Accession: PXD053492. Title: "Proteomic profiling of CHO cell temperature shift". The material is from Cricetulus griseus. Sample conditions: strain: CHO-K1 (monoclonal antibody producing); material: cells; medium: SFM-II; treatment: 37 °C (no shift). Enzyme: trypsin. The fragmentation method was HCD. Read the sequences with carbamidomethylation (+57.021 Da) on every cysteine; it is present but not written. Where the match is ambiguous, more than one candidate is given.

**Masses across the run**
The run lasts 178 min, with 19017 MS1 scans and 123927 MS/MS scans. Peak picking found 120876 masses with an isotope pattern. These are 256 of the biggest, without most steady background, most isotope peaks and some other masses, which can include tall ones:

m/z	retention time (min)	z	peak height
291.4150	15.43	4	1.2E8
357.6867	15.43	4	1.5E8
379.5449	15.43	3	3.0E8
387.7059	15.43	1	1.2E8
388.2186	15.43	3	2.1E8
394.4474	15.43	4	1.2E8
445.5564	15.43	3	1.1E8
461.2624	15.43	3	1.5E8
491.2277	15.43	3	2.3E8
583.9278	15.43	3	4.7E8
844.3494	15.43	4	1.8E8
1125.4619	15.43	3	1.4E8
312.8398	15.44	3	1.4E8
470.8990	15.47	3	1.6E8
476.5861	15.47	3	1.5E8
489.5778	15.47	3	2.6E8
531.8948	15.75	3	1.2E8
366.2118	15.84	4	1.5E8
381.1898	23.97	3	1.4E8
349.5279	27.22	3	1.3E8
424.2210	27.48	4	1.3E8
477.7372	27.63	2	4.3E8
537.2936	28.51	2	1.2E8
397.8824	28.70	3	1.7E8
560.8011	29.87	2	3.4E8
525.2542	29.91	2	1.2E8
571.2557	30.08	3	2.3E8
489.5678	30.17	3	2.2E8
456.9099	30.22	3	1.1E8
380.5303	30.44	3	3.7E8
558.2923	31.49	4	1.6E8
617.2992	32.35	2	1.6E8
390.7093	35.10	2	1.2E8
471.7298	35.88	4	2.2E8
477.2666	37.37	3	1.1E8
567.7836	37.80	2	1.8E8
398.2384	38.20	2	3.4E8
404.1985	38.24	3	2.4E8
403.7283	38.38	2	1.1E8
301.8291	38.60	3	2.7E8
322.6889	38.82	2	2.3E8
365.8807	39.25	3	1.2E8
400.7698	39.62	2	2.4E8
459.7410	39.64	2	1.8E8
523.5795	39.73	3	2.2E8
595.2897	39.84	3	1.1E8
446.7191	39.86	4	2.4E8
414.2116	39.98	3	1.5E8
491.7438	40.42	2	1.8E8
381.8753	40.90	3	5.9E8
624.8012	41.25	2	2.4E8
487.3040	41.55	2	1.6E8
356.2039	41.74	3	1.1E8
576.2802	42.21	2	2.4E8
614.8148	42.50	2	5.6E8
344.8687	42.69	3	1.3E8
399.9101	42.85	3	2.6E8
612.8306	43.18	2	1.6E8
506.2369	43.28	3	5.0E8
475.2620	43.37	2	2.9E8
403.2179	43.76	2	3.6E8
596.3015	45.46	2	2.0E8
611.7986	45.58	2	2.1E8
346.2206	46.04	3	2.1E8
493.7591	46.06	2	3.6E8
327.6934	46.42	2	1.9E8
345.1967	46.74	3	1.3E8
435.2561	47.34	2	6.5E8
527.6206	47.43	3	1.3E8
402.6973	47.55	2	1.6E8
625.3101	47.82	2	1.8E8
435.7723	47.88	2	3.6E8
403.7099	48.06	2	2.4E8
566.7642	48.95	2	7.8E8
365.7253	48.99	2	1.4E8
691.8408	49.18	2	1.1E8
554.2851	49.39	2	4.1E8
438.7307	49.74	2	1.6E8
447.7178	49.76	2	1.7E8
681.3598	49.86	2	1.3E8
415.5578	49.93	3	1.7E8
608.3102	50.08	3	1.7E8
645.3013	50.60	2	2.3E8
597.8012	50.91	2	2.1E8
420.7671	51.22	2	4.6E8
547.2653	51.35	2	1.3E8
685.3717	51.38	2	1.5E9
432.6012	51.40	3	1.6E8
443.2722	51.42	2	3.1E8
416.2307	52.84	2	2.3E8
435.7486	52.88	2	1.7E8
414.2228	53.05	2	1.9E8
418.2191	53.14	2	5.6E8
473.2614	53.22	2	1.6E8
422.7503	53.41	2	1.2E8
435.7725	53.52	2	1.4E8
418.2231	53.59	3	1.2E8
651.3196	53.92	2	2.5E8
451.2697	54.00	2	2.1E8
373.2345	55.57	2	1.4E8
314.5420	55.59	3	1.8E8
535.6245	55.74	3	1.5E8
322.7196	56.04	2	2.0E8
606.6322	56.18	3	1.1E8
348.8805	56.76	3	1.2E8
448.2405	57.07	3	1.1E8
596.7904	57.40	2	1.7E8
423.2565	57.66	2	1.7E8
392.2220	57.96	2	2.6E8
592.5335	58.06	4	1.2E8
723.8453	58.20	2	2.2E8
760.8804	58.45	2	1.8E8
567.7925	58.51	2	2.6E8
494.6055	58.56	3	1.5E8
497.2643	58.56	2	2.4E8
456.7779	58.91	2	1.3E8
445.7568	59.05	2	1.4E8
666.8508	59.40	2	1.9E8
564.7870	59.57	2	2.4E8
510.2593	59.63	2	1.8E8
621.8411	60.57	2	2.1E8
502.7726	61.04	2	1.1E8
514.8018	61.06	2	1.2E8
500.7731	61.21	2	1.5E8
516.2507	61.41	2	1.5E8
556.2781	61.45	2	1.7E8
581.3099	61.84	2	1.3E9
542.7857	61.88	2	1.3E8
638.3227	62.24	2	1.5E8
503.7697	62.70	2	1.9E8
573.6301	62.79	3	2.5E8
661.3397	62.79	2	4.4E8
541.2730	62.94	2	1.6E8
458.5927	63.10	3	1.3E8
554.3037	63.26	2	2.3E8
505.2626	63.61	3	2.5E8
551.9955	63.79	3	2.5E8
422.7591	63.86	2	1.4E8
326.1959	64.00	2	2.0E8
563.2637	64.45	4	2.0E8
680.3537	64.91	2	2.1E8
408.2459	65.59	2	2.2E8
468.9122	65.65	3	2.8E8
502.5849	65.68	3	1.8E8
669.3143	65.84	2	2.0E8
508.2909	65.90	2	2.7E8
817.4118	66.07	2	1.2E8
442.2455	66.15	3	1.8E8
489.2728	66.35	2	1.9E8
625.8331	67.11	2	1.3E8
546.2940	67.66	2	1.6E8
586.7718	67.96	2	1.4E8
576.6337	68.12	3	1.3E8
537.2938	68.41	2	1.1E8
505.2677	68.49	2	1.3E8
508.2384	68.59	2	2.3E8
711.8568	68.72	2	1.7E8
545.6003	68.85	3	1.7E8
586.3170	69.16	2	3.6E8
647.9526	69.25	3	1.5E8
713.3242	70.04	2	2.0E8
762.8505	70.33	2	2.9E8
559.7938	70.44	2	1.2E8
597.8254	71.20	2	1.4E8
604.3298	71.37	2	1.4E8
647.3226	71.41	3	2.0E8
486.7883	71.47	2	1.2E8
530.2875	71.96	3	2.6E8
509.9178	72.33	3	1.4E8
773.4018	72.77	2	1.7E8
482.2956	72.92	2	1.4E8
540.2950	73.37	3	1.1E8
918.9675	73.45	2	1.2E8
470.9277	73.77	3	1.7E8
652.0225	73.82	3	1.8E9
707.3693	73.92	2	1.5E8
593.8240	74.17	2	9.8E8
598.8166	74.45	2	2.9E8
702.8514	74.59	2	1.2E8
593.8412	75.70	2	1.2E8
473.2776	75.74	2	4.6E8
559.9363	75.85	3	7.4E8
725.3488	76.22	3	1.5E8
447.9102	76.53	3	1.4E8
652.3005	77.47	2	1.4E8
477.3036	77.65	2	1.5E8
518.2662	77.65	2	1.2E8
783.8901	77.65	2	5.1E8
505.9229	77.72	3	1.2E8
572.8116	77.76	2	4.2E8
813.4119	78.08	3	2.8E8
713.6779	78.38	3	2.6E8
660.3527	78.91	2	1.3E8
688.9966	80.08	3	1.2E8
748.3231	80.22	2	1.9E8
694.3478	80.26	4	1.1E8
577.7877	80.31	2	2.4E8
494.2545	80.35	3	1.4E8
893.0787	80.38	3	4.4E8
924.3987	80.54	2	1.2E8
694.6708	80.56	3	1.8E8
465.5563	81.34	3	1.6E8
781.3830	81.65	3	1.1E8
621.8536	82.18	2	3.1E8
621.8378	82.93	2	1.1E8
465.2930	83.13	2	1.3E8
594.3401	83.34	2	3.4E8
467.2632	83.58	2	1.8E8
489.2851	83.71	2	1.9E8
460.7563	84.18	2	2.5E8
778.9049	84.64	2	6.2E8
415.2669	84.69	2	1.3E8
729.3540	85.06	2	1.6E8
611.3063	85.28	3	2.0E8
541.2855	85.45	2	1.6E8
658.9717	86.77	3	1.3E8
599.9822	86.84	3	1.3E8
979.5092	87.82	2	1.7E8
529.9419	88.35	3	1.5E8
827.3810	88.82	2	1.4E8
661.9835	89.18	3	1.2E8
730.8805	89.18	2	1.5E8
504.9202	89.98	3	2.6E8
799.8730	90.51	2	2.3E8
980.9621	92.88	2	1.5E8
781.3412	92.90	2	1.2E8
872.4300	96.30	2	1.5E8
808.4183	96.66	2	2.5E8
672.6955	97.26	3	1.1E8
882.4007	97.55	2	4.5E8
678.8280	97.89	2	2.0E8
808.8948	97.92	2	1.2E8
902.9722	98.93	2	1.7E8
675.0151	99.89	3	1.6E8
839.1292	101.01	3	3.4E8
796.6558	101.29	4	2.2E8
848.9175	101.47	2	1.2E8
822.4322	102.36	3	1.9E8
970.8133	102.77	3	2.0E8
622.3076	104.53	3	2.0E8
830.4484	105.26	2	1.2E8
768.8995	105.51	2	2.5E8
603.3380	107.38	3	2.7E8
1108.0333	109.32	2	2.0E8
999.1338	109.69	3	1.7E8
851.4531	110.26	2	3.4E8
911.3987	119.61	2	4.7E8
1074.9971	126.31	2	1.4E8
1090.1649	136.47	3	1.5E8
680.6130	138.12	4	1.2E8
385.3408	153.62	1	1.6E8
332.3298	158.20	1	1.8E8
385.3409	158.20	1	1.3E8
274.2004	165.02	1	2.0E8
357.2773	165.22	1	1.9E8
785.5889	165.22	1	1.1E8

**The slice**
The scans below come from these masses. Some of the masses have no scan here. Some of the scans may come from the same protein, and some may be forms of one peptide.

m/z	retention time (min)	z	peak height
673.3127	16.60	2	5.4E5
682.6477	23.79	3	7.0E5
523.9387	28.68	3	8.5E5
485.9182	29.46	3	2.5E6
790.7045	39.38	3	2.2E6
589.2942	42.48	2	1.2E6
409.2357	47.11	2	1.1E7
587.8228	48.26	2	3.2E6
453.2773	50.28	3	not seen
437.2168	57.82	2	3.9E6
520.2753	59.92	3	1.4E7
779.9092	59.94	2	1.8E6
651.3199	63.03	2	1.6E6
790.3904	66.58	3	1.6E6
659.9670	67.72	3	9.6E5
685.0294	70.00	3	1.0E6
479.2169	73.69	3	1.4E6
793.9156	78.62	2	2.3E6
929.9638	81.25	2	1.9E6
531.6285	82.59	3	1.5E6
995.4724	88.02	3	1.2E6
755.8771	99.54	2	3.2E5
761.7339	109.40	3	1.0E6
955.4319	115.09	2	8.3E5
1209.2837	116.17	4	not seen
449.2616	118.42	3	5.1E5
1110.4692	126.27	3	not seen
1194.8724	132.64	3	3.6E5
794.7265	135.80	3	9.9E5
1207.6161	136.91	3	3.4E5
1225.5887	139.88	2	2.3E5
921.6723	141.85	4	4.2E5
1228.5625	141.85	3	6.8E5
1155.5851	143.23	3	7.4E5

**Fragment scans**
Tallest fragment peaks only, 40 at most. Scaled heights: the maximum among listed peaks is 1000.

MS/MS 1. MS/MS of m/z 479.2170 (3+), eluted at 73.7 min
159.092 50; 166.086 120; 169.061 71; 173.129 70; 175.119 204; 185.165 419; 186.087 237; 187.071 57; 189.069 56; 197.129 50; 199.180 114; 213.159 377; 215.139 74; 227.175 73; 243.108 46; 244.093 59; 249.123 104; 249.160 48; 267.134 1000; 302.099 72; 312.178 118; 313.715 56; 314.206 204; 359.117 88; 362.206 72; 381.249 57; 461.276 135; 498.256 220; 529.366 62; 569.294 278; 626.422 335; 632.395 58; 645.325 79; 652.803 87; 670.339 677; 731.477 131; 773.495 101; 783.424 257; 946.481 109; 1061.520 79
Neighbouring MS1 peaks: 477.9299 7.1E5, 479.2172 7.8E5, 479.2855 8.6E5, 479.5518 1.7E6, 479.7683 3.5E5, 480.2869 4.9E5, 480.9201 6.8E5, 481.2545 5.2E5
Ions assigned:
  159.09 W immonium
  175.12 y1
  189.07 b2
  244.09 internal-GDA
  302.10 internal-DAD
  312.18 y2
  359.12 internal-GDAD
  498.26 y3
  569.29 y4
  652.80 y11++
  670.34 y5
  783.42 y6
  946.48 y7
  1061.52 y8
Top hit: MGDADYLTAWHR, firm, 99%

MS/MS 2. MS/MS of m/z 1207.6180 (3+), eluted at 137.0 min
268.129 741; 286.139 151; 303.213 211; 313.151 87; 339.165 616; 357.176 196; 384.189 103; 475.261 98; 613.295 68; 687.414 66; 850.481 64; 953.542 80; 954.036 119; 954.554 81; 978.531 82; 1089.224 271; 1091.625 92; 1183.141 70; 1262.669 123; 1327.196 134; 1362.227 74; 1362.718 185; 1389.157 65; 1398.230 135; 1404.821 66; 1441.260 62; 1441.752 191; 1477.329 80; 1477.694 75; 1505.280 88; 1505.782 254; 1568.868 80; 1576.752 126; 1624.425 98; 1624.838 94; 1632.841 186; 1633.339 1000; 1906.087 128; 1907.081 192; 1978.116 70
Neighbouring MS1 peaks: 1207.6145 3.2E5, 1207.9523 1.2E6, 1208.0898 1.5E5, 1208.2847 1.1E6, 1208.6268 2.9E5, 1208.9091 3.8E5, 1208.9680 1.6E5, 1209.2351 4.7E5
Ions assigned:
  268.13 b3-H2O
  286.14 b3
  303.21 y2
  313.15 internal-PSAG
  339.17 b4-H2O
  357.18 b4
  384.19 internal-PSAGA
  475.26 y4
  687.41 y6
  850.48 y7
  953.54 y16++
  954.04 y16++ 13C
  978.53 y8
  1091.63 y9
  1183.14 y21++
  1362.23 y25++
  1362.72 y25++ 13C
  1404.82 y12
  1441.26 y27++
  1441.75 y27++ 13C
  1505.28 y29++
  1505.78 y29++ 13C
  1632.84 y32++
  1906.09 y16
  1907.08 y16 13C
Top hit: (ac)-AATAPSAGASAAESATSAEAPLQYSLLLQYLVGDKR, good, 90%

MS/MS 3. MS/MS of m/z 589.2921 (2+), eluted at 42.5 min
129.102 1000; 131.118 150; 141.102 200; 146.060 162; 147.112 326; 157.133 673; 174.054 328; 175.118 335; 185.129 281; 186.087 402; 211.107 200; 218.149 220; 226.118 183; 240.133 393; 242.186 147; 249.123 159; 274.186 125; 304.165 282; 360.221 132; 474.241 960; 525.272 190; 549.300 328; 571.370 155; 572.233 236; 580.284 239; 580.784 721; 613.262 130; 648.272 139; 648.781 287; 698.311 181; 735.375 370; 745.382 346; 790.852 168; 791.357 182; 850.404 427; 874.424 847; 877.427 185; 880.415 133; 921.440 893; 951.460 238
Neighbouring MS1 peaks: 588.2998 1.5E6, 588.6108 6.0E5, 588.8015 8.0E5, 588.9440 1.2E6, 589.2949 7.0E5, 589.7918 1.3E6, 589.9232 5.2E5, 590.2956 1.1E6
Ions assigned:
  129.10 y1-H2O
  147.11 y1
  218.15 y2
  304.17 b2
  360.22 y4
  580.28 p-H2O++
  580.78 p-NH3++
  745.38 y7
  874.42 y8
Top hit: LW(kyn)EEQQAAAK, good, 90%

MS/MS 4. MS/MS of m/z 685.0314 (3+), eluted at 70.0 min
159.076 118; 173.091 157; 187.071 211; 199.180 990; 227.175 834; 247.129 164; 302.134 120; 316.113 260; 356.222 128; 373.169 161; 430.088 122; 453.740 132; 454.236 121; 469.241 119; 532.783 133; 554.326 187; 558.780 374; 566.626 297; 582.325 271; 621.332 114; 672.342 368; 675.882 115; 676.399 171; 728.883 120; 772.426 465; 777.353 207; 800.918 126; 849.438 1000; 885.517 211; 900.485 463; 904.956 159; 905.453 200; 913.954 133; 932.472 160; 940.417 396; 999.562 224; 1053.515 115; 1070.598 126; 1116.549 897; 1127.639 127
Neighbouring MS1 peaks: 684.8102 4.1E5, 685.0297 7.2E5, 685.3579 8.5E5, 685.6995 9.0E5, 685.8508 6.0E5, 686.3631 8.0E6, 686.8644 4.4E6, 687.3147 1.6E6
Ions assigned:
  199.18 a2
  227.18 b2
  302.13 y5-NH3++
  356.22 b3
  469.24 internal-PGSLGG
  558.78 y10++
  566.63 y17+++
  672.34 y13++
  728.88 y14++
  800.92 y16++
  849.44 y17++
  904.96 y18-H2O++
  905.45 y18-NH3++
  913.95 y18++
  932.47 y8
  1116.55 y10
Top hit: LLEPGSLGGIPSPSKSEEQK, good, 90%

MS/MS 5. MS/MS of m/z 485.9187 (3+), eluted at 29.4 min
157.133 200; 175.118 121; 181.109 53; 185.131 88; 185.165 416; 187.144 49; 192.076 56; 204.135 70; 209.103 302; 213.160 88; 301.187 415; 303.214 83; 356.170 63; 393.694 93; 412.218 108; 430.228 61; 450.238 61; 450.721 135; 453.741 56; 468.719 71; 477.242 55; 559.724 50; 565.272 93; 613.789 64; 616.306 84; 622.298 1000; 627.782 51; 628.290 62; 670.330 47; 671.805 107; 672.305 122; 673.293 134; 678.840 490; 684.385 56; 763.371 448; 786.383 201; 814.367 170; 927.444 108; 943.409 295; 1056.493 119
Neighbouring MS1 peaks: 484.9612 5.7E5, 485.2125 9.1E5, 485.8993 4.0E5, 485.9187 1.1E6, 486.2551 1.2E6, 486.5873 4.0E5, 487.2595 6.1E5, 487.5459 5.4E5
Ions assigned:
  185.17 a2
  204.14 y2
  213.16 b2
  301.19 y3
  412.22 y4-H2O
  430.23 y4
  565.27 y10++
  613.79 y11-NH3++
  622.30 y11++
  628.29 y6-H2O
  670.33 y12-NH3++
  678.84 y12++
Top hit: VLNERPTTDEPGK, firm, 99%

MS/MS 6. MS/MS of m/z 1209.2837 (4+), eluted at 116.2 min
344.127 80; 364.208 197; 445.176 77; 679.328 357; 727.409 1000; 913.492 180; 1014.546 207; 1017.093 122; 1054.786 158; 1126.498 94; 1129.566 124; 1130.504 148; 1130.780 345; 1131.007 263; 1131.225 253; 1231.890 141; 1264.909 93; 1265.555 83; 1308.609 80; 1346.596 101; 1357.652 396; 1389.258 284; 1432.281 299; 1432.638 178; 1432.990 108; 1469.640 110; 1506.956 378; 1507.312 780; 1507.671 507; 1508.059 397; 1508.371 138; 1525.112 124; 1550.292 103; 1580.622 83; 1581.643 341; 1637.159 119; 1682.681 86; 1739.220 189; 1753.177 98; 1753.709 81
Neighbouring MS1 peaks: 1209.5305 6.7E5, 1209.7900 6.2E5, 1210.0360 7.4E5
Ions assigned:
  344.13 internal-PMD
  364.21 y6++
  445.18 internal-PMDT
  679.33 y11++
  727.41 y6
  913.49 y7
  1014.55 y8
  1129.57 y9
  1130.50 y37++++
  1357.65 y11
  1682.68 b28++
  1739.22 b29++
  1753.71 b15-NH3
Top hit: SVEPQEEDEVEEDRVEEEYEEDRWEAAGLPMDTWPVLQDR, tentative, 60%

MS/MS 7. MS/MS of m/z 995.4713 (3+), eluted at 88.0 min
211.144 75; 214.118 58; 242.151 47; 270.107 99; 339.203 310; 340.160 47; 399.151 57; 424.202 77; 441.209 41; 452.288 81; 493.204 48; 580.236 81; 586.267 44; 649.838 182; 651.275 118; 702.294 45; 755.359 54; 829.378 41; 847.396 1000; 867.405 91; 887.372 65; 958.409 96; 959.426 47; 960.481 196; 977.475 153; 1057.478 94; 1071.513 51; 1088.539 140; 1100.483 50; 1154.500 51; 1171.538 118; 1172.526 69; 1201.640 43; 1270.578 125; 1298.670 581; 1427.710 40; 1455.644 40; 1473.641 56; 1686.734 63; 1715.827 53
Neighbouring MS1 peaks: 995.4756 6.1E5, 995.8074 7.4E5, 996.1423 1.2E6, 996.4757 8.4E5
Ions assigned:
  211.14 internal-PI
  214.12 b2
  242.15 internal-IQ
  339.20 internal-PIQ
  340.16 internal-PNQ
  424.20 y8++
  441.21 internal-PNQT
  452.29 internal-PIQI
  493.20 y4
  580.24 y5
  586.27 internal-PVASCA
  649.84 y12++
  651.28 y6
  755.36 b7
  829.38 y8-H2O
  847.40 y8
  960.48 y9
  1071.51 y10-NH3
  1088.54 y10
  1100.48 b10
  1154.50 b11-NH3
  1171.54 b11
  1201.64 y11
  1270.58 b12
  1298.67 y12
  1427.71 y13
  1686.73 b16
Top hit: NVPNQTTSEEAVGETEPIQIPVASCADK, firm, 99%

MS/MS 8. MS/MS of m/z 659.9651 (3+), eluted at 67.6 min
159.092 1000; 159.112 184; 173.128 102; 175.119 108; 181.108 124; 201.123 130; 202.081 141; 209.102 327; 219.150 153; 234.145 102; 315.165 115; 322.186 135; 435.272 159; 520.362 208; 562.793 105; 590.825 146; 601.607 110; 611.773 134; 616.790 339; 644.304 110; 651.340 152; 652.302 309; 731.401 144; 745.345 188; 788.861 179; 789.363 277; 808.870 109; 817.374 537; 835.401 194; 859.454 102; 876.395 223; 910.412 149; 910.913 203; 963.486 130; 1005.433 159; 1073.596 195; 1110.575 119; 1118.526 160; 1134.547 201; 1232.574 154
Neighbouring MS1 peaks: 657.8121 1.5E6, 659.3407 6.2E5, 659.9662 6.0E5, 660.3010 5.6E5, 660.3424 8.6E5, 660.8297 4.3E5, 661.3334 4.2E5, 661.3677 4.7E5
Ions assigned:
  159.09 W immonium
  616.79 y11++
  652.30 y12++
  745.35 y13++
  788.86 y14++
  789.36 y14++ 13C
  808.87 y15-NH3++
  817.37 y15++
  910.41 y16++
  910.91 y16++ 13C
  1232.57 y11
Top hit: GTWGSWAGPDHDKFSAMK, good, 90%

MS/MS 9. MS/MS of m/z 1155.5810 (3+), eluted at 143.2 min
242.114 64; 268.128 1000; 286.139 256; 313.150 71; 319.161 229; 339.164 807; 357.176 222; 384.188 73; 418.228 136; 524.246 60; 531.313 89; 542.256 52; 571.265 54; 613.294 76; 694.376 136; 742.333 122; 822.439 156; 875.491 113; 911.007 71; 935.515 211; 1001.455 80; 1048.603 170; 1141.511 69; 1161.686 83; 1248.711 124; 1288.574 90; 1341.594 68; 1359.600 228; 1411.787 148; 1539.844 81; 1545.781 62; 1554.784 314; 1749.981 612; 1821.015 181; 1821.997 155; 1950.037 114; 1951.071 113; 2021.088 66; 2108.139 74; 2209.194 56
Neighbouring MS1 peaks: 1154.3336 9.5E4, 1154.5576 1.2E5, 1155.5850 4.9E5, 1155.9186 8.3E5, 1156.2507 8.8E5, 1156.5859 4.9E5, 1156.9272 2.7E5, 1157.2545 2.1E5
Against scan 2, this peptide measures about 156.11 Da lighter. The peaks in common include that scan's b3 and b4. Moved by the same mass: that scan's y6 to 531.31 (y5 here), y7 to 694.38 (y6 here), y8 to 822.44 (y7 here), y9 to 935.52 (y8 here), y12 to 1248.71 (y11 here).
Ions assigned:
  268.13 b3-H2O
  286.14 b3
  313.15 internal-PSAG
  319.16 y3
  339.16 b4-H2O
  357.18 b4
  384.19 internal-PSAGA
  418.23 y4
  531.31 y5
  694.38 y6
  822.44 y7
  875.49 y15++
  911.01 y16++
  935.52 y8
  1048.60 y9
  1161.69 y10
  1248.71 y11
  1411.79 y12
  1539.84 y13
  1545.78 y31-H2O++
  1554.78 y31++
  1749.98 y15
  1821.02 y16
  1950.04 y17
  2021.09 y18
  2108.14 y19
  2209.19 y20
Top hit: (ac)-AATAPSAGASAAESATSAEAPLQYSLLLQYLVGDK, firm, 99%

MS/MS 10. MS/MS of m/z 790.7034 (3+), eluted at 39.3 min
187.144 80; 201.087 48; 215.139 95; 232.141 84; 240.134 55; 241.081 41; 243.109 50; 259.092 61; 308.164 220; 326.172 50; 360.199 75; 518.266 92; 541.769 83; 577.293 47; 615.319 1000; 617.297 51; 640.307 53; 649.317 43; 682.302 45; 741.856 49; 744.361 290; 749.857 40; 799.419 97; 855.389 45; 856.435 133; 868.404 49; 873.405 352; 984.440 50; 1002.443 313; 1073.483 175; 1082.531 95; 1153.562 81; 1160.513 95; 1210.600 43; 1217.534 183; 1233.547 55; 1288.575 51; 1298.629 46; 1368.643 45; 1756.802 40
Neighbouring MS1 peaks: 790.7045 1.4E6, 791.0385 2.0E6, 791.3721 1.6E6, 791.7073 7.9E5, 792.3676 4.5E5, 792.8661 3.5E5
Ions assigned:
  187.14 a2
  201.09 internal-EA
  215.14 b2
  232.14 y2
  241.08 internal-EE-H2O
  259.09 internal-EE
  308.16 y6++
  326.17 b3-H2O
  360.20 y3
  518.27 y5
  541.77 b10++
  577.29 b11++
  615.32 y6
  640.31 b13-H2O++
  649.32 b13++
  744.36 y7
  799.42 b7
  855.39 y8-H2O
  856.44 b8
  873.41 y8
  984.44 y9-H2O
  1002.44 y9
  1073.48 y10
  1082.53 b10
  1153.56 b11
  1160.51 y11
  1210.60 b12
  1217.53 y12
  1288.58 y13
  1368.64 b14
Top hit: LTEKPTEGPEAGSAEEEPSAQGR, firm, 99%

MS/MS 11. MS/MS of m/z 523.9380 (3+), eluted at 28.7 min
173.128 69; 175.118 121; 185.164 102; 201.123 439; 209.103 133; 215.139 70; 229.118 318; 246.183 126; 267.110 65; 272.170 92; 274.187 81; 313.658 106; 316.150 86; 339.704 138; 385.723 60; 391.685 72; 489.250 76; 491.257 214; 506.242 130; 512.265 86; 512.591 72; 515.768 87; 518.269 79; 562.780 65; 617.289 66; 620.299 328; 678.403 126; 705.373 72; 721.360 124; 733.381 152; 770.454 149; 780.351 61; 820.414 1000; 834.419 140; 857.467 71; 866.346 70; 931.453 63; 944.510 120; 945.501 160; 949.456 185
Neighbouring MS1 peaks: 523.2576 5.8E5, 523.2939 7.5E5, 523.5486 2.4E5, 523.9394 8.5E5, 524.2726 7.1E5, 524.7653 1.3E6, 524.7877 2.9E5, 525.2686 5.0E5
Ions assigned:
  246.18 y2
  313.66 b6++
  385.72 y7++
  391.69 b8-H2O++
  489.25 b5
  506.24 b10++
  518.27 p-NH3+++
  562.78 b11++
  721.36 y14++
  770.45 y7
  857.47 y8
  944.51 y9
Top hit: KGTAMHSSPNLAEVK, firm, 99%
Further peaks fit a co-eluting peptide: VESLESQTR, 2+, precursor 524.76. Ions: y1 175.12, b2 229.12, b3 316.15, y4 491.26, y5 620.30, y6 733.38, y7 820.41, y8 949.46

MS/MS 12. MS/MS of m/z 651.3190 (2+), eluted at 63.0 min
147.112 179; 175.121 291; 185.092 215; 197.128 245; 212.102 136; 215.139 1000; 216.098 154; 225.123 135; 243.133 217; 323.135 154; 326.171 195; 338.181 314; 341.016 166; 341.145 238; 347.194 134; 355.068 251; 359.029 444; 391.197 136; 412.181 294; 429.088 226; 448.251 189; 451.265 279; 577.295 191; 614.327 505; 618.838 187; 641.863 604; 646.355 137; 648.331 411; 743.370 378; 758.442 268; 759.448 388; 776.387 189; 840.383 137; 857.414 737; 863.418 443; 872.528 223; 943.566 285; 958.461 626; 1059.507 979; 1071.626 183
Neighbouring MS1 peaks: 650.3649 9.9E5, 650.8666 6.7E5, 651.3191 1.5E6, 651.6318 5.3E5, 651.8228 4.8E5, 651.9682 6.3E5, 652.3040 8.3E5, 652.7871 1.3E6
Ions assigned:
  175.12 y1
  215.14 a2
  216.10 internal-TN
  225.12 b2-H2O
  243.13 b2
  326.17 b3-H2O
  338.18 y2
  451.27 y3
  614.33 y4
  743.37 y5
  840.38 y6-NH3
  857.41 y6
  958.46 y7
  1059.51 y8
Top hit: ELTTNEYIYR, firm, 99%

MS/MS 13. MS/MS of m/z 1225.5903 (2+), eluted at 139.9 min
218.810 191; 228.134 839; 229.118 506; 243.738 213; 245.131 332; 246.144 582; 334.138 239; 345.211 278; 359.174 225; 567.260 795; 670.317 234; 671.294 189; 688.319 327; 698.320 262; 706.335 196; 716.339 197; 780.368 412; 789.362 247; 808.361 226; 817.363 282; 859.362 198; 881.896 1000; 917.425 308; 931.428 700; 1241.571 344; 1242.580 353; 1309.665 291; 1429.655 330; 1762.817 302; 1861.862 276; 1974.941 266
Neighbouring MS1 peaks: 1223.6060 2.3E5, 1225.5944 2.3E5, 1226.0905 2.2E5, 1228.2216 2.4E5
Ions assigned:
  228.13 y2-H2O
  229.12 y2-NH3
  245.13 internal-LM
  246.14 y2
  334.14 internal-FGE
  345.21 y3
  359.17 internal-MVQ
  670.32 b6-H2O
  671.29 b6-NH3
  688.32 b6
  706.34 b12-H2O++
  808.36 b14-H2O++
  817.36 b14++
  881.90 b15++
  931.43 b8
  1241.57 b10
  1242.58 b10 13C
  1429.66 b12
  1861.86 b16
  1974.94 b17
Top hit: TTEQDLKDYFSTFGEVLMVQV, firm, 99%

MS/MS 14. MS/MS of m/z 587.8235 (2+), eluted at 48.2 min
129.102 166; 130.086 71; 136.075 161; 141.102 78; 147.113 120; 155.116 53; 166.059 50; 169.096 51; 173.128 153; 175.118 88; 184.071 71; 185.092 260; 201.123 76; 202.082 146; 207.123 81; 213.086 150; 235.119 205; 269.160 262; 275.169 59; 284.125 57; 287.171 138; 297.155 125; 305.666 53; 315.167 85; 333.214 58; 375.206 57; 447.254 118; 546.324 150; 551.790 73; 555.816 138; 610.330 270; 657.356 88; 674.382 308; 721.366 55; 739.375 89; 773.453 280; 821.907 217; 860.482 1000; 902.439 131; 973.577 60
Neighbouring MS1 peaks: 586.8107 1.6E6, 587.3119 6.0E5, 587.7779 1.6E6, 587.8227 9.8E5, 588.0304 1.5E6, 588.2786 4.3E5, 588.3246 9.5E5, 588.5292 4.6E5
Ions assigned:
  129.10 y1-H2O
  130.09 y1-NH3
  147.11 y1
  173.13 internal-SI-CO
  184.07 b3-H2O
  201.12 internal-SI
  202.08 b3
  287.17 a4
  297.16 b4-H2O
  315.17 b4
  333.21 y3
  447.25 y4
  546.32 y5
  657.36 y6-NH3
  674.38 y6
  773.45 y7
  860.48 y8
  973.58 y9
Top hit: GGSISVQVNSVK, firm, 99%
Further peaks fit a co-eluting peptide: DPAGMPHPETGKDLYEPTHGAK, 4+, precursor 587.78. Ions: b2 213.09, y3 275.17, b3 284.13, y6 610.33, y7 739.38, y8 902.44

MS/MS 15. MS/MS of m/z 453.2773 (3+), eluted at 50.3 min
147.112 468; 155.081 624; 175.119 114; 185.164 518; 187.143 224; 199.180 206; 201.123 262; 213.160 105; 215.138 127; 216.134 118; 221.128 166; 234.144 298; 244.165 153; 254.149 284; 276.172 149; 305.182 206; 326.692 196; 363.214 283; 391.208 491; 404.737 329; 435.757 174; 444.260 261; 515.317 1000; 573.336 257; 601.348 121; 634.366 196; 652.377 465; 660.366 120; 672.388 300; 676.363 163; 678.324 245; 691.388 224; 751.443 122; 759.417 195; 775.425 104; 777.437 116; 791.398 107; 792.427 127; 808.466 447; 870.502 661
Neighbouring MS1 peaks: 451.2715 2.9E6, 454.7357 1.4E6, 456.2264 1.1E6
Ions assigned:
  147.11 y1
  185.16 a2
  201.12 y2-NH3
  213.16 b2
  435.76 y8++
  573.34 y5
  870.50 y8
Top hit: VIFKPTVVQQAK, good, 90%

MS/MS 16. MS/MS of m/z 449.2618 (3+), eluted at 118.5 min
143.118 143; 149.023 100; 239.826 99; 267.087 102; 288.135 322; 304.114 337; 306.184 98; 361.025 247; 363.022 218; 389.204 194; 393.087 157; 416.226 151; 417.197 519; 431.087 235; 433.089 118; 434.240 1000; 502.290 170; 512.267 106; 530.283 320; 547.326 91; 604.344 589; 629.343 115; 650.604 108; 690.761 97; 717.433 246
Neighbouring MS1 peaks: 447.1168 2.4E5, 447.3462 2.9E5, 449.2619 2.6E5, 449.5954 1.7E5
Ions assigned:
  288.14 internal-PW(kyn)
  304.11 b3
  389.20 a4
  416.23 y3-H2O
  417.20 b4
  434.24 y3
  502.29 a5
  512.27 b5-H2O
  530.28 b5
  547.33 y4
  604.34 y5
  629.34 b6
  717.43 y6
Top hit: TSDLIVLGLPW(kyn)K, good, 85%

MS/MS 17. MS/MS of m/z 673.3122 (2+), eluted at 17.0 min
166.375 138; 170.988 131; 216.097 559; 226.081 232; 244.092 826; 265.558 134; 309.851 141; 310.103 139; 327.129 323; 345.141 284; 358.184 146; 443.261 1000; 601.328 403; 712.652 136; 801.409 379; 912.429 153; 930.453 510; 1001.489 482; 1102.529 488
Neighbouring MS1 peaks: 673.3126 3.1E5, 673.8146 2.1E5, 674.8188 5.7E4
Ions assigned:
  216.10 a2
  226.08 b2-H2O
  244.09 b2
  327.13 b3-H2O
  345.14 b3
  443.26 y4
  601.33 y6
  801.41 y8
  930.45 y9
  1001.49 y10
  1102.53 y11
Top hit: NETAEEAGTPQAK, firm, 99%

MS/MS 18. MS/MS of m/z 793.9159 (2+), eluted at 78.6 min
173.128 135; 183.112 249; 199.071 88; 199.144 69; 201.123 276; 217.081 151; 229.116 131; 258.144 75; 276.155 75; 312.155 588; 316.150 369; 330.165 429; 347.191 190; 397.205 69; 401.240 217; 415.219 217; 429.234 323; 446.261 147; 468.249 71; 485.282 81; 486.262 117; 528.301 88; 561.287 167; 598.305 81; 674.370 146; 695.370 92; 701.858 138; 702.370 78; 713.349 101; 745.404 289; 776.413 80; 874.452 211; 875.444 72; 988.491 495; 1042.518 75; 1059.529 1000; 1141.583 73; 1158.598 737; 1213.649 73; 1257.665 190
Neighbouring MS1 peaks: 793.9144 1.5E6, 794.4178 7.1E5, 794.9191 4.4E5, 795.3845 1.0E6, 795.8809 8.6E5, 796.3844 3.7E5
Ions assigned:
  173.13 a2
  183.11 b2-H2O
  199.07 internal-SE-H2O
  199.14 internal-VV
  201.12 b2
  217.08 internal-SE
  229.12 internal-EV
  258.14 y2-H2O
  276.16 y2
  312.16 b3-H2O
  316.15 internal-SEV
  330.17 b3
  347.19 y3
  401.24 a4
  415.22 internal-SEVV
  429.23 b4
  446.26 y4
  528.30 b5
  561.29 y5
  674.37 y6
  695.37 b7-H2O
  745.40 y7
  874.45 y8
  988.49 y9
  1059.53 y10
  1158.60 y11
  1257.67 y12
Top hit: ISEVVANEALDVAEK, firm, 99%

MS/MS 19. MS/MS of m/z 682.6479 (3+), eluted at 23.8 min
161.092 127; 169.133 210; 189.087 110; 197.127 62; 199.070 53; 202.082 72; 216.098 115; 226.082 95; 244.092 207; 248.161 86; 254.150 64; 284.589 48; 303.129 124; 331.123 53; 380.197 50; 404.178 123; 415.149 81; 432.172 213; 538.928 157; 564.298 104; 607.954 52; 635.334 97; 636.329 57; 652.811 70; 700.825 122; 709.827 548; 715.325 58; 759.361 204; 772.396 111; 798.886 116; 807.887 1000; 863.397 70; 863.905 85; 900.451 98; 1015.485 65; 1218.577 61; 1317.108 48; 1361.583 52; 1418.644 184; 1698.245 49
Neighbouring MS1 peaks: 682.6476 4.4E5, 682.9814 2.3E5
Ions assigned:
  161.09 a2
  169.13 internal-PV-CO
  189.09 b2
  197.13 internal-PV
  202.08 internal-SN
  216.10 internal-NE-CO
  226.08 internal-NE-H2O
  244.09 internal-NE
  248.16 y2
  254.15 internal-PVG
  303.13 b3
  331.12 internal-SNE
  404.18 a4
  415.15 b4-NH3
  432.17 b4
  564.30 y6
  635.33 y7
  652.81 y13++
  700.83 y15-H2O++
  709.83 y15++
  759.36 y16++
  772.40 y8
  798.89 y17-H2O++
  807.89 y17++
  863.40 y18-H2O++
  863.91 y18-NH3++
  900.45 y9
  1015.49 y10
  1418.64 y15
Top hit: TSNEPVGGSTTDQHASASATK, firm, 99%

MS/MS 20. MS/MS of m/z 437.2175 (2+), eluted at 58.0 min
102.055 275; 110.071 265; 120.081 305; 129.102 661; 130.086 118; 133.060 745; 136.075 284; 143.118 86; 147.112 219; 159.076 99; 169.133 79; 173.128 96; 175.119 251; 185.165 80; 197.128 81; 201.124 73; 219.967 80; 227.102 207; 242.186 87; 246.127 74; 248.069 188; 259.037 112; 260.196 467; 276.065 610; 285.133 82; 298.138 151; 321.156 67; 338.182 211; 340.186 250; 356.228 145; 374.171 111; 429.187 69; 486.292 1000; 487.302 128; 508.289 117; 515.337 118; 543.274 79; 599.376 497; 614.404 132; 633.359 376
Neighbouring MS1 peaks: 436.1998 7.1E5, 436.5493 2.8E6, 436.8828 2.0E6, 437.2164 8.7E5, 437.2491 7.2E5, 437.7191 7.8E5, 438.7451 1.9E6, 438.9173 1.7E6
Ions assigned:
  102.06 a1
  129.10 y1-H2O
  130.09 y1-NH3
  147.11 y1
  227.10 b2
  242.19 y2-H2O
  260.20 y2
Top hit: EPGNSELK, tentative, 55%

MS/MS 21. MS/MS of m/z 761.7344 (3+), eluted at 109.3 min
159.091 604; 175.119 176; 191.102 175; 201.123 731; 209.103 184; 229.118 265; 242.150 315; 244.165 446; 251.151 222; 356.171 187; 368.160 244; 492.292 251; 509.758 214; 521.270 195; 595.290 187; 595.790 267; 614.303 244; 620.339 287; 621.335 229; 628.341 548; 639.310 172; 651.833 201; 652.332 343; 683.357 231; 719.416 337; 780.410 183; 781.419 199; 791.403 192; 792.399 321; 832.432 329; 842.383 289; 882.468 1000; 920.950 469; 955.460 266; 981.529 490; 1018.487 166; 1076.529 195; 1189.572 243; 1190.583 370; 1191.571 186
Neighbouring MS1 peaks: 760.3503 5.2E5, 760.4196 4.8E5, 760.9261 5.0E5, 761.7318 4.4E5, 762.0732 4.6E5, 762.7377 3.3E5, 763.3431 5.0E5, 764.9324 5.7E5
Ions assigned:
  159.09 W immonium
  244.17 y2
  492.29 b5
  509.76 b10++
  521.27 y4
  595.29 b12++
  595.79 b12++ 13C
  620.34 y5
  651.83 b13++
  719.42 y6
  832.43 b9
  882.47 y7
  981.53 y8
  1189.57 b12
Top hit: GILHAPDAGWGNLVYVVNYPK, firm, 99%

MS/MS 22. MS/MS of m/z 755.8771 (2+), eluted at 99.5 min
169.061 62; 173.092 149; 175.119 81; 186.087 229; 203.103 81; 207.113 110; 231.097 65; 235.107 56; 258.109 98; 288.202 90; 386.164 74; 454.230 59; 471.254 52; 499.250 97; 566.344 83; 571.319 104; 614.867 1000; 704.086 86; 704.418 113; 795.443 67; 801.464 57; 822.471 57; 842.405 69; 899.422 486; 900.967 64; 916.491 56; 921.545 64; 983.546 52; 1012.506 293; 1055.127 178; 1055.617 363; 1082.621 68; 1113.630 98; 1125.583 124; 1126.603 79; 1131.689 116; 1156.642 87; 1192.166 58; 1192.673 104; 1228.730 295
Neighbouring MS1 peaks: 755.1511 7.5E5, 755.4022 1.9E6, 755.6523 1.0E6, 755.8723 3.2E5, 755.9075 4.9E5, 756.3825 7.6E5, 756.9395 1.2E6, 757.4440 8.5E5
Ions assigned:
  175.12 y1
  258.11 b3
  288.20 y2
  386.16 b4
  471.25 a5
  499.25 b5
  842.41 y6
  899.42 y7
  1012.51 y8
  1125.58 y9
Top hit: AGEQLIGFYDEIR, firm, 99%

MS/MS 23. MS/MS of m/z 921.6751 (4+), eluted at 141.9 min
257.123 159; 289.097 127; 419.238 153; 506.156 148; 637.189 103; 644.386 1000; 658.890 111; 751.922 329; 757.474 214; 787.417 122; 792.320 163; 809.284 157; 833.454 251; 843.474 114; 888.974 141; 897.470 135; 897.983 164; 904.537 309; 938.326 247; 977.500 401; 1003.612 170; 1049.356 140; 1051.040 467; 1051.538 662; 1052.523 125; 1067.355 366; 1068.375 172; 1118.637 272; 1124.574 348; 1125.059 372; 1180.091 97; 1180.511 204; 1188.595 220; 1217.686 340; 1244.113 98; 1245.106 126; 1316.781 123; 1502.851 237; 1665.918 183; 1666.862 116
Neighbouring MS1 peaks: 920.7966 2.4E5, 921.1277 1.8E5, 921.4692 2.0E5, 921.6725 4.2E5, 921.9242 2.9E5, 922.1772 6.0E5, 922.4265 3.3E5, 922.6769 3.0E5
Ions assigned:
  257.12 internal-QQ
  289.10 internal-CQ
  419.24 y3
  506.16 b4
  637.19 b5
  644.39 y5
  658.89 y11++
  751.92 y13++
  757.47 y6
  809.28 b7
  833.45 y14++
  888.97 y15-NH3++
  897.47 y15++
  904.54 y7
  938.33 b8
  977.50 y16++
  1003.61 y8
  1049.36 b9-H2O
  1051.04 y17++
  1051.54 y17++ 13C
  1067.36 b9
  1118.64 y9
  1124.57 y18++
  1180.09 y19-NH3++
  1188.60 y19++
  1217.69 y10
  1244.11 y20-NH3++
  1316.78 y11
  1502.85 y13
  1665.92 y14
Top hit: CTEDMTAEELQQFFCQYGEVVDVFIPKPFR, firm, 99%

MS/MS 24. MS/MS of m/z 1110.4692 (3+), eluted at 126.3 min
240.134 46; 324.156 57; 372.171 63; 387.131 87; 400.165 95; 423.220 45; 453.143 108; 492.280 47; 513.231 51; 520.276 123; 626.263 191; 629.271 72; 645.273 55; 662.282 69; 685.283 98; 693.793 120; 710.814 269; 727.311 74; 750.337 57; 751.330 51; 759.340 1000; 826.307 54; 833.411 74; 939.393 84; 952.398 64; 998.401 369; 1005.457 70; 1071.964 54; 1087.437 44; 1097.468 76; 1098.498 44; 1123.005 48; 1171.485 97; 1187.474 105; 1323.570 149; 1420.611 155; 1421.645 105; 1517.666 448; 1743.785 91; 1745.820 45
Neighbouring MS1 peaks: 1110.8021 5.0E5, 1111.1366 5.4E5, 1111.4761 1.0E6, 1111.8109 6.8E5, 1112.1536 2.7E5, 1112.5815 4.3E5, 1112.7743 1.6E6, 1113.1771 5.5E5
Ions assigned:
  240.13 internal-PAA
  324.16 internal-PEP
  387.13 internal-CPE
  400.17 internal-PAAC
  423.22 internal-PPEV
  453.14 b3
  513.23 y4
  520.28 internal-PPPEV
  626.26 internal-PAACPE
  662.28 y12++
  685.28 y6
  710.81 y13++
  750.34 y14-H2O++
  759.34 y14++
  826.31 b6
  939.39 b7
  952.40 y17++
  998.40 y9
  1071.96 y20++
  1097.47 y10
  1187.47 b9
  1323.57 y12
  1420.61 y13
  1517.67 y14
  1743.79 y16
Top hit: CEYLMELM(ox)TPAACPEPPPEVPTDGDHDEL, good, 90%

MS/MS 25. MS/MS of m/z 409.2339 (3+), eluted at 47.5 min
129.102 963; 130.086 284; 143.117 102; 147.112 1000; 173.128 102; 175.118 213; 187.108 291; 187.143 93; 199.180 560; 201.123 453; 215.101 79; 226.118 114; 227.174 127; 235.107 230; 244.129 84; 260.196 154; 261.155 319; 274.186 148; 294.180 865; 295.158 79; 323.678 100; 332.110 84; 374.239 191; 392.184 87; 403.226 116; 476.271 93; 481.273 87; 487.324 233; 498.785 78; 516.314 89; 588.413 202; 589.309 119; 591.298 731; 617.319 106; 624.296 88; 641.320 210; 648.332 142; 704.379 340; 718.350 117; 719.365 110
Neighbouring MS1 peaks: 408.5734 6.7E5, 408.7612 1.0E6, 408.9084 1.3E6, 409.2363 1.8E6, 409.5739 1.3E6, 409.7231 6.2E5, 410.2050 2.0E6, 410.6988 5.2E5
Ions assigned: nothing assigned
Top hit: no reliable match

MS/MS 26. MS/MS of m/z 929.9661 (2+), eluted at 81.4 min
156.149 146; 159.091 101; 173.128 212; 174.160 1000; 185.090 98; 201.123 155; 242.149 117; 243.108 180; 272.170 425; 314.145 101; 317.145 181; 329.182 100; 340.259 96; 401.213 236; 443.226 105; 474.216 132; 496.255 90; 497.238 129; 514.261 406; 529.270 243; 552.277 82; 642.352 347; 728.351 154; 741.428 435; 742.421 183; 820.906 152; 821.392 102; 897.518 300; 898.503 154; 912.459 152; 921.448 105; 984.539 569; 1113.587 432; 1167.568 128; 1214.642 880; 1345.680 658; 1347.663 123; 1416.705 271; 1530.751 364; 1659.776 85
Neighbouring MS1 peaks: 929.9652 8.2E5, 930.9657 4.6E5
Ions assigned:
  173.13 a2
  201.12 b2
  242.15 internal-LQ
  243.11 internal-QN
  272.17 y2
  314.15 internal-QNA
  329.18 b3
  401.21 y3
  443.23 b4
  496.26 b5-H2O
  497.24 b5-NH3
  514.26 b5
  529.27 y4
  642.35 y5
  728.35 b7-H2O
  741.43 y6
  820.91 y15-H2O++
  821.39 y15-NH3++
  897.52 y8
  921.45 p-NH3++
  984.54 y9
  1113.59 y10
  1214.64 y11
  1345.68 y12
  1416.71 y13
  1530.75 y14
Top hit: SLQNAMTESGVVLQEPR, firm, 99%

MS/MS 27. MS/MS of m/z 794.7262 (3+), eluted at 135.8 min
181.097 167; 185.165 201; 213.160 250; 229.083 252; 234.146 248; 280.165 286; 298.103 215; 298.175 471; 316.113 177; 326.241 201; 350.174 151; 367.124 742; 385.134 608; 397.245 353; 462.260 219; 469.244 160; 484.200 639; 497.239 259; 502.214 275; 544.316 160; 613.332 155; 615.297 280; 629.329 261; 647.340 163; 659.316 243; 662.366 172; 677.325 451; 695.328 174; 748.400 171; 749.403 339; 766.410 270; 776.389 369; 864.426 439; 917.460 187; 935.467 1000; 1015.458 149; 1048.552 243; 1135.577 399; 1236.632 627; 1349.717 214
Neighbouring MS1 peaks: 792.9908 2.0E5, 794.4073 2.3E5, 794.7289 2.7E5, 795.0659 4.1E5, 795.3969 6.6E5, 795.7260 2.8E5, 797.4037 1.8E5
Ions assigned:
  185.17 internal-VL-CO
  213.16 internal-VL
  229.08 b2
  234.15 y2
  298.10 b3-H2O
  316.11 b3
  385.13 b4-H2O
  462.26 y4
  484.20 b5-H2O
  502.21 b5
  615.30 b6
  662.37 y6
  749.40 y7
  864.43 y8
  917.46 y9-H2O
  935.47 y9
  1015.46 b10-H2O
  1048.55 y10
  1135.58 y11
  1236.63 y12
  1349.72 y13
Top hit: (ac)-ADSSVLTSTEITSLADSSILDSK, firm, 99%

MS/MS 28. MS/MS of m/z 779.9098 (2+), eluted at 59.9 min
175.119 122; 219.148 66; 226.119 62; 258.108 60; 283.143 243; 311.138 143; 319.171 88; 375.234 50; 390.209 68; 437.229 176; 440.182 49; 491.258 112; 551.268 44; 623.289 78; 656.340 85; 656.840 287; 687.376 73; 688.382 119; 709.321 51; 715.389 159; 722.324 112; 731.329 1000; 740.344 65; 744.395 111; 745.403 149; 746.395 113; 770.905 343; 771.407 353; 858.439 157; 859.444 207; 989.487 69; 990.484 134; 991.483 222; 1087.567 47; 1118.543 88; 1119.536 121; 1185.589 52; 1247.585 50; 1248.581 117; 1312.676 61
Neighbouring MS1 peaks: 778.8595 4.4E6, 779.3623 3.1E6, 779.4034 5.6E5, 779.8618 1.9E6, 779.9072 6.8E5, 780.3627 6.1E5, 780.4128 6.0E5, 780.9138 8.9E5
Ions assigned:
  175.12 y1
  375.23 y3
  715.39 y12++
  770.91 p-H2O++
  771.41 p-NH3++
Top hit: ERESLQQLAEVTR, good, 90%
Further peaks fit a co-eluting peptide: FYEQMNGPVTAGSR, 2+, precursor 778.86. Ions: b2 311.14, y3 319.17, y4 390.21, b3 440.18, y5 491.26, y7 687.38, y8 744.40, y9 858.44, y10 989.49

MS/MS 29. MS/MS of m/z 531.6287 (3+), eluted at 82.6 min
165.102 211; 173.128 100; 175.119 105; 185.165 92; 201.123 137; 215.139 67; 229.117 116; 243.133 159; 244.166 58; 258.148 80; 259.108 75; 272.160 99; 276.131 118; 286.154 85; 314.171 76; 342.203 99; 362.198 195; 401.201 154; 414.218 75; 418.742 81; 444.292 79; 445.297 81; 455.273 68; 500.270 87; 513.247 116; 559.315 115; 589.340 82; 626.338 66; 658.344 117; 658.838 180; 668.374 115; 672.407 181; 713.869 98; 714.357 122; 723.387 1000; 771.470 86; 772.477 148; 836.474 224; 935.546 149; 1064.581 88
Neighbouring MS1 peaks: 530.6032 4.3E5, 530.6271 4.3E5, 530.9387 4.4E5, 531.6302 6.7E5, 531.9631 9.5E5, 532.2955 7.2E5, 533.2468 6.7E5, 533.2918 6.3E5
Ions assigned:
  173.13 internal-IS-CO
  175.12 y1
  201.12 internal-IS
  215.14 internal-LE-CO
  229.12 internal-EV
  243.13 internal-LE
  258.15 b3
  272.16 internal-ISA
  314.17 internal-ALE
  342.20 internal-LEV
  362.20 y6++
  401.20 internal-SALE
  418.74 y7++
  513.25 y4
  589.34 y10++
  626.34 y5
  658.34 b7
  668.37 y12++
  723.39 y6
  836.47 y7
  935.55 y8
  1064.58 y9
Top hit: SGISALEVLPLHNSR, firm, 99%

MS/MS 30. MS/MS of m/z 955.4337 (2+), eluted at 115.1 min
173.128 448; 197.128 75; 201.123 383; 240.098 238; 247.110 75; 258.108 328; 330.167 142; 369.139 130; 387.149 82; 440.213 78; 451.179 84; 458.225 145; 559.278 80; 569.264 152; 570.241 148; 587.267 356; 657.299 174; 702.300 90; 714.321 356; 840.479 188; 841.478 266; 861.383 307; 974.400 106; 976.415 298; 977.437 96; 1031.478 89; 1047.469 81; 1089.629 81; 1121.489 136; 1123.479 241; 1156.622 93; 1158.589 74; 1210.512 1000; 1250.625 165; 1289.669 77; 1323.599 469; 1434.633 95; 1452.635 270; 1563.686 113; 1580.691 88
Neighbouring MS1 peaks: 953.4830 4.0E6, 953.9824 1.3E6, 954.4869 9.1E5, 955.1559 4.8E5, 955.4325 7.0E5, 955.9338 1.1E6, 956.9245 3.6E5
Ions assigned:
  173.13 a2
  201.12 b2
  240.10 internal-EQ-H2O
  258.11 internal-EQ
  330.17 b3
  369.14 internal-EQE-H2O
  387.15 internal-EQE
  440.21 b4-H2O
  458.23 b4
  570.24 b5-NH3
  587.27 b5
  657.30 y6
  714.32 y7
  861.38 y8
  976.42 y9
  1031.48 b9-H2O
  1123.48 y10
  1210.51 y11
  1323.60 y12
  1434.63 y13-H2O
  1452.64 y13
  1563.69 y14-NH3
  1580.69 y14
Top hit: SLEQEISFDFGPHGEFA, firm, 99%

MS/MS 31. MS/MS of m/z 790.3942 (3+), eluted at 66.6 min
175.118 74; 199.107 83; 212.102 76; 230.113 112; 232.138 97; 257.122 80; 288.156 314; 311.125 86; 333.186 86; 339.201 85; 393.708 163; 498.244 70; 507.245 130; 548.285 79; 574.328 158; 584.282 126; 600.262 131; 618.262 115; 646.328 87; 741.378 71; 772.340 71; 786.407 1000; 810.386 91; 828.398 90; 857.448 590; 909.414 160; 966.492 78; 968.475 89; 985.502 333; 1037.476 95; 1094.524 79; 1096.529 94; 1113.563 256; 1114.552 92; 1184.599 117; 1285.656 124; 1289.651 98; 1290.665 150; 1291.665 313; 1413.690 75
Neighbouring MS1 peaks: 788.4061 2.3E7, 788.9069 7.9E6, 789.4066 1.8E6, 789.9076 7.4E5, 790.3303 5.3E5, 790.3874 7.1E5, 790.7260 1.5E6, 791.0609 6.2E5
Ions assigned:
  175.12 y1
  212.10 b2-H2O
  230.11 b2
  232.14 y2
  257.12 internal-QQ
  333.19 y3
  339.20 internal-PIQ
  393.71 y7++
  548.29 y10-H2O++
  574.33 y5
  584.28 y11-NH3++
  600.26 b6-H2O
  618.26 b6
  786.41 y7
  810.39 b8-H2O
  828.40 b8
  857.45 y8
  968.48 y9-NH3
  985.50 y9
  1096.53 y10-NH3
  1113.56 y10
  1184.60 y11
  1285.66 y12
  1413.69 y14
Top hit: QTTEASPIQGATAQQAPDQLTGR, firm, 99%

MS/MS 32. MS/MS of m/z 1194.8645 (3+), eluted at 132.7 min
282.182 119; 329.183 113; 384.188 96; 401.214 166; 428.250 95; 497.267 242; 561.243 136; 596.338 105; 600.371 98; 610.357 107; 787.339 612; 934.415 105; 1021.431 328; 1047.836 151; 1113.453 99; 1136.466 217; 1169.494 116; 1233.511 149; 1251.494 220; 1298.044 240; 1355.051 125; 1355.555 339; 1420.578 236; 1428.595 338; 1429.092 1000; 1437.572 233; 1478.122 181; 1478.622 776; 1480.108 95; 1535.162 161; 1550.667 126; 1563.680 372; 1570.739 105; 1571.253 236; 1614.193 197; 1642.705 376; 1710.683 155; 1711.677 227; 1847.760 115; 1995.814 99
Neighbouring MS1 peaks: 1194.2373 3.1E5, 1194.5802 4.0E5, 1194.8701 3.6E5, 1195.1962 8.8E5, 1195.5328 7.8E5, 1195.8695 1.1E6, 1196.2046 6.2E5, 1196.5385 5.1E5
Ions assigned:
  282.18 b3-H2O
  329.18 internal-GTGL
  384.19 y3-NH3
  401.21 y3
  497.27 b6-H2O
  561.24 y4
  610.36 b7-H2O
  787.34 y6
  934.42 y7
  1021.43 y8
  1136.47 y9
  1251.49 y10
  1355.05 y21++
  1355.56 y21++ 13C
  1428.60 y22++
  1429.09 y22++ 13C
  1437.57 y11
  1478.12 y23++
  1550.67 y12
  1710.68 y13
  1711.68 y13 13C
  1847.76 y14
Top hit: LSVGTGLVFDEQLNDFHCLWDDSFPECPER, good, 90%

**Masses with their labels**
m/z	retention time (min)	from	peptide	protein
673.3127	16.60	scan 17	NETAEEAGTPQAK	Nucleolar and coiled-body phosphoprotein 1-like isoform 1 (A0A061I786)
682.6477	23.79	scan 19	TSNEPVGGSTTDQHASASATK	Hdac6
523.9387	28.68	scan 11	KGTAMHSSPNLAEVK	Hdac6
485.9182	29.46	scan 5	VLNERPTTDEPGK	Slk
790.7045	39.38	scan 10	LTEKPTEGPEAGSAEEEPSAQGR	Slk
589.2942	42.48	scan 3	LW(kyn)EEQQAAAK	Glucosidase 2 subunit beta (G3H697)
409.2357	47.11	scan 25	unknown	-
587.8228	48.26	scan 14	GGSISVQVNSVK	Nucleolar and coiled-body phosphoprotein 1-like isoform 1 (A0A061I786)
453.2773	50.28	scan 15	VIFKPTVVQQAK	Itih5
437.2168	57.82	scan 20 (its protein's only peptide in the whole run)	EPGNSELK (uncertain)	Putative Translation initiation factor IF-2 (A0A061IP74), if the peptide is right (rests on one peptide)
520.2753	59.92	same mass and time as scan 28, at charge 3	ERESLQQLAEVTR	Glucosidase 2 subunit beta (G3H697)
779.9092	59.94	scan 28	ERESLQQLAEVTR	Glucosidase 2 subunit beta (G3H697)
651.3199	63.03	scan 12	ELTTNEYIYR	Glucosidase 2 subunit beta (G3H697)
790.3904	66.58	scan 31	QTTEASPIQGATAQQAPDQLTGR	Hdac6
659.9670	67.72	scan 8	GTWGSWAGPDHDKFSAMK	Glucosidase 2 subunit beta (G3H697)
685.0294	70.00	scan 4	LLEPGSLGGIPSPSKSEEQK	Timm22
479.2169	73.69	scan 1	MGDADYLTAWHR	Hdac6
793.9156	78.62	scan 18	ISEVVANEALDVAEK	Slk
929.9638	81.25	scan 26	SLQNAMTESGVVLQEPR	Mrpl18
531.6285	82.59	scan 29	SGISALEVLPLHNSR	Itih5
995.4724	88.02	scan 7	NVPNQTTSEEAVGETEPIQIPVASCADK	Hdac6
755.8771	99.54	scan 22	AGEQLIGFYDEIR	Itih5
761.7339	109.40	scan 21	GILHAPDAGWGNLVYVVNYPK	Tardbp
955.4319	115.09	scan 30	SLEQEISFDFGPHGEFA	Glucosidase 2 subunit beta (G3H697)
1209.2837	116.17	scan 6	SVEPQEEDEVEEDRVEEEYEEDRWEAAGLPMDTWPVLQDR (uncertain)	Hdac6, if the peptide is right
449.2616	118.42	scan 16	TSDLIVLGLPW(kyn)K	Tardbp
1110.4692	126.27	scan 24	CEYLMELM(ox)TPAACPEPPPEVPTDGDHDEL	Glucosidase 2 subunit beta (G3H697)
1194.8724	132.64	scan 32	LSVGTGLVFDEQLNDFHCLWDDSFPECPER	Hdac6
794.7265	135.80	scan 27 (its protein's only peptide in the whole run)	(ac)-ADSSVLTSTEITSLADSSILDSK	Protein ECT2-like protein (A0A061INI9) (rests on one peptide)
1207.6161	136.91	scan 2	(ac)-AATAPSAGASAAESATSAEAPLQYSLLLQYLVGDKR	Timm22
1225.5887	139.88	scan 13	TTEQDLKDYFSTFGEVLMVQV	Tardbp
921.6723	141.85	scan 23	CTEDMTAEELQQFFCQYGEVVDVFIPKPFR	Tardbp
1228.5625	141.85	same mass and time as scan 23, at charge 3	CTEDMTAEELQQFFCQYGEVVDVFIPKPFR	Tardbp
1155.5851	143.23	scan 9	(ac)-AATAPSAGASAAESATSAEAPLQYSLLLQYLVGDK	Timm22

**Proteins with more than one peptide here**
- Scans 1, 7, 11, 19, 31 and 32: 6 peptides of Protein deacetylase HDAC6 (Hdac6, A0A8C2LUI2). These scans cover residues 49-63, 94-123, 722-733 and 918-989 of its 1148 residues. Scan 6 may belong here too.
- Scans 2, 4 and 9: 3 peptides of Mitochondrial import inner membrane translocase subunit TIM22 (Timm22, G3HTH2). These scans cover residues 2-37 and 41-60 of its 194 residues.
- Scans 3, 8, 12, 24, 28 and 30: 6 peptides of Glucosidase 2 subunit beta (I79_005851, G3H697). These scans cover residues 123-135, 197-206, 421-437, 445-454, 475-492 and 528-556 of its 556 residues.
- Scans 5, 10 and 18: 3 peptides of non-specific serine/threonine protein kinase (Slk, A0A8C2M6Q7). These scans cover residues 380-392, 544-558 and 583-605 of its 1238 residues.
- Scans 13, 16, 21 and 23: 4 peptides of TAR DNA-binding protein 43 (Tardbp, A0A8C2LUF5). These scans cover residues 59-79, 103-135 and 198-227 of its 414 residues.
- Scans 14 and 17: 2 peptides of Nucleolar and coiled-body phosphoprotein 1-like isoform 1 (H671_3g10210, A0A061I786). These scans cover residues 609-621 and 704-715 of its 719 residues.
- Scans 15, 22 and 29: 3 peptides of Inter-alpha-trypsin inhibitor heavy chain H5 isoform X2 (Itih5, A0A8C2LCJ3). These scans cover residues 195-209, 237-248 and 467-479 of its 952 residues.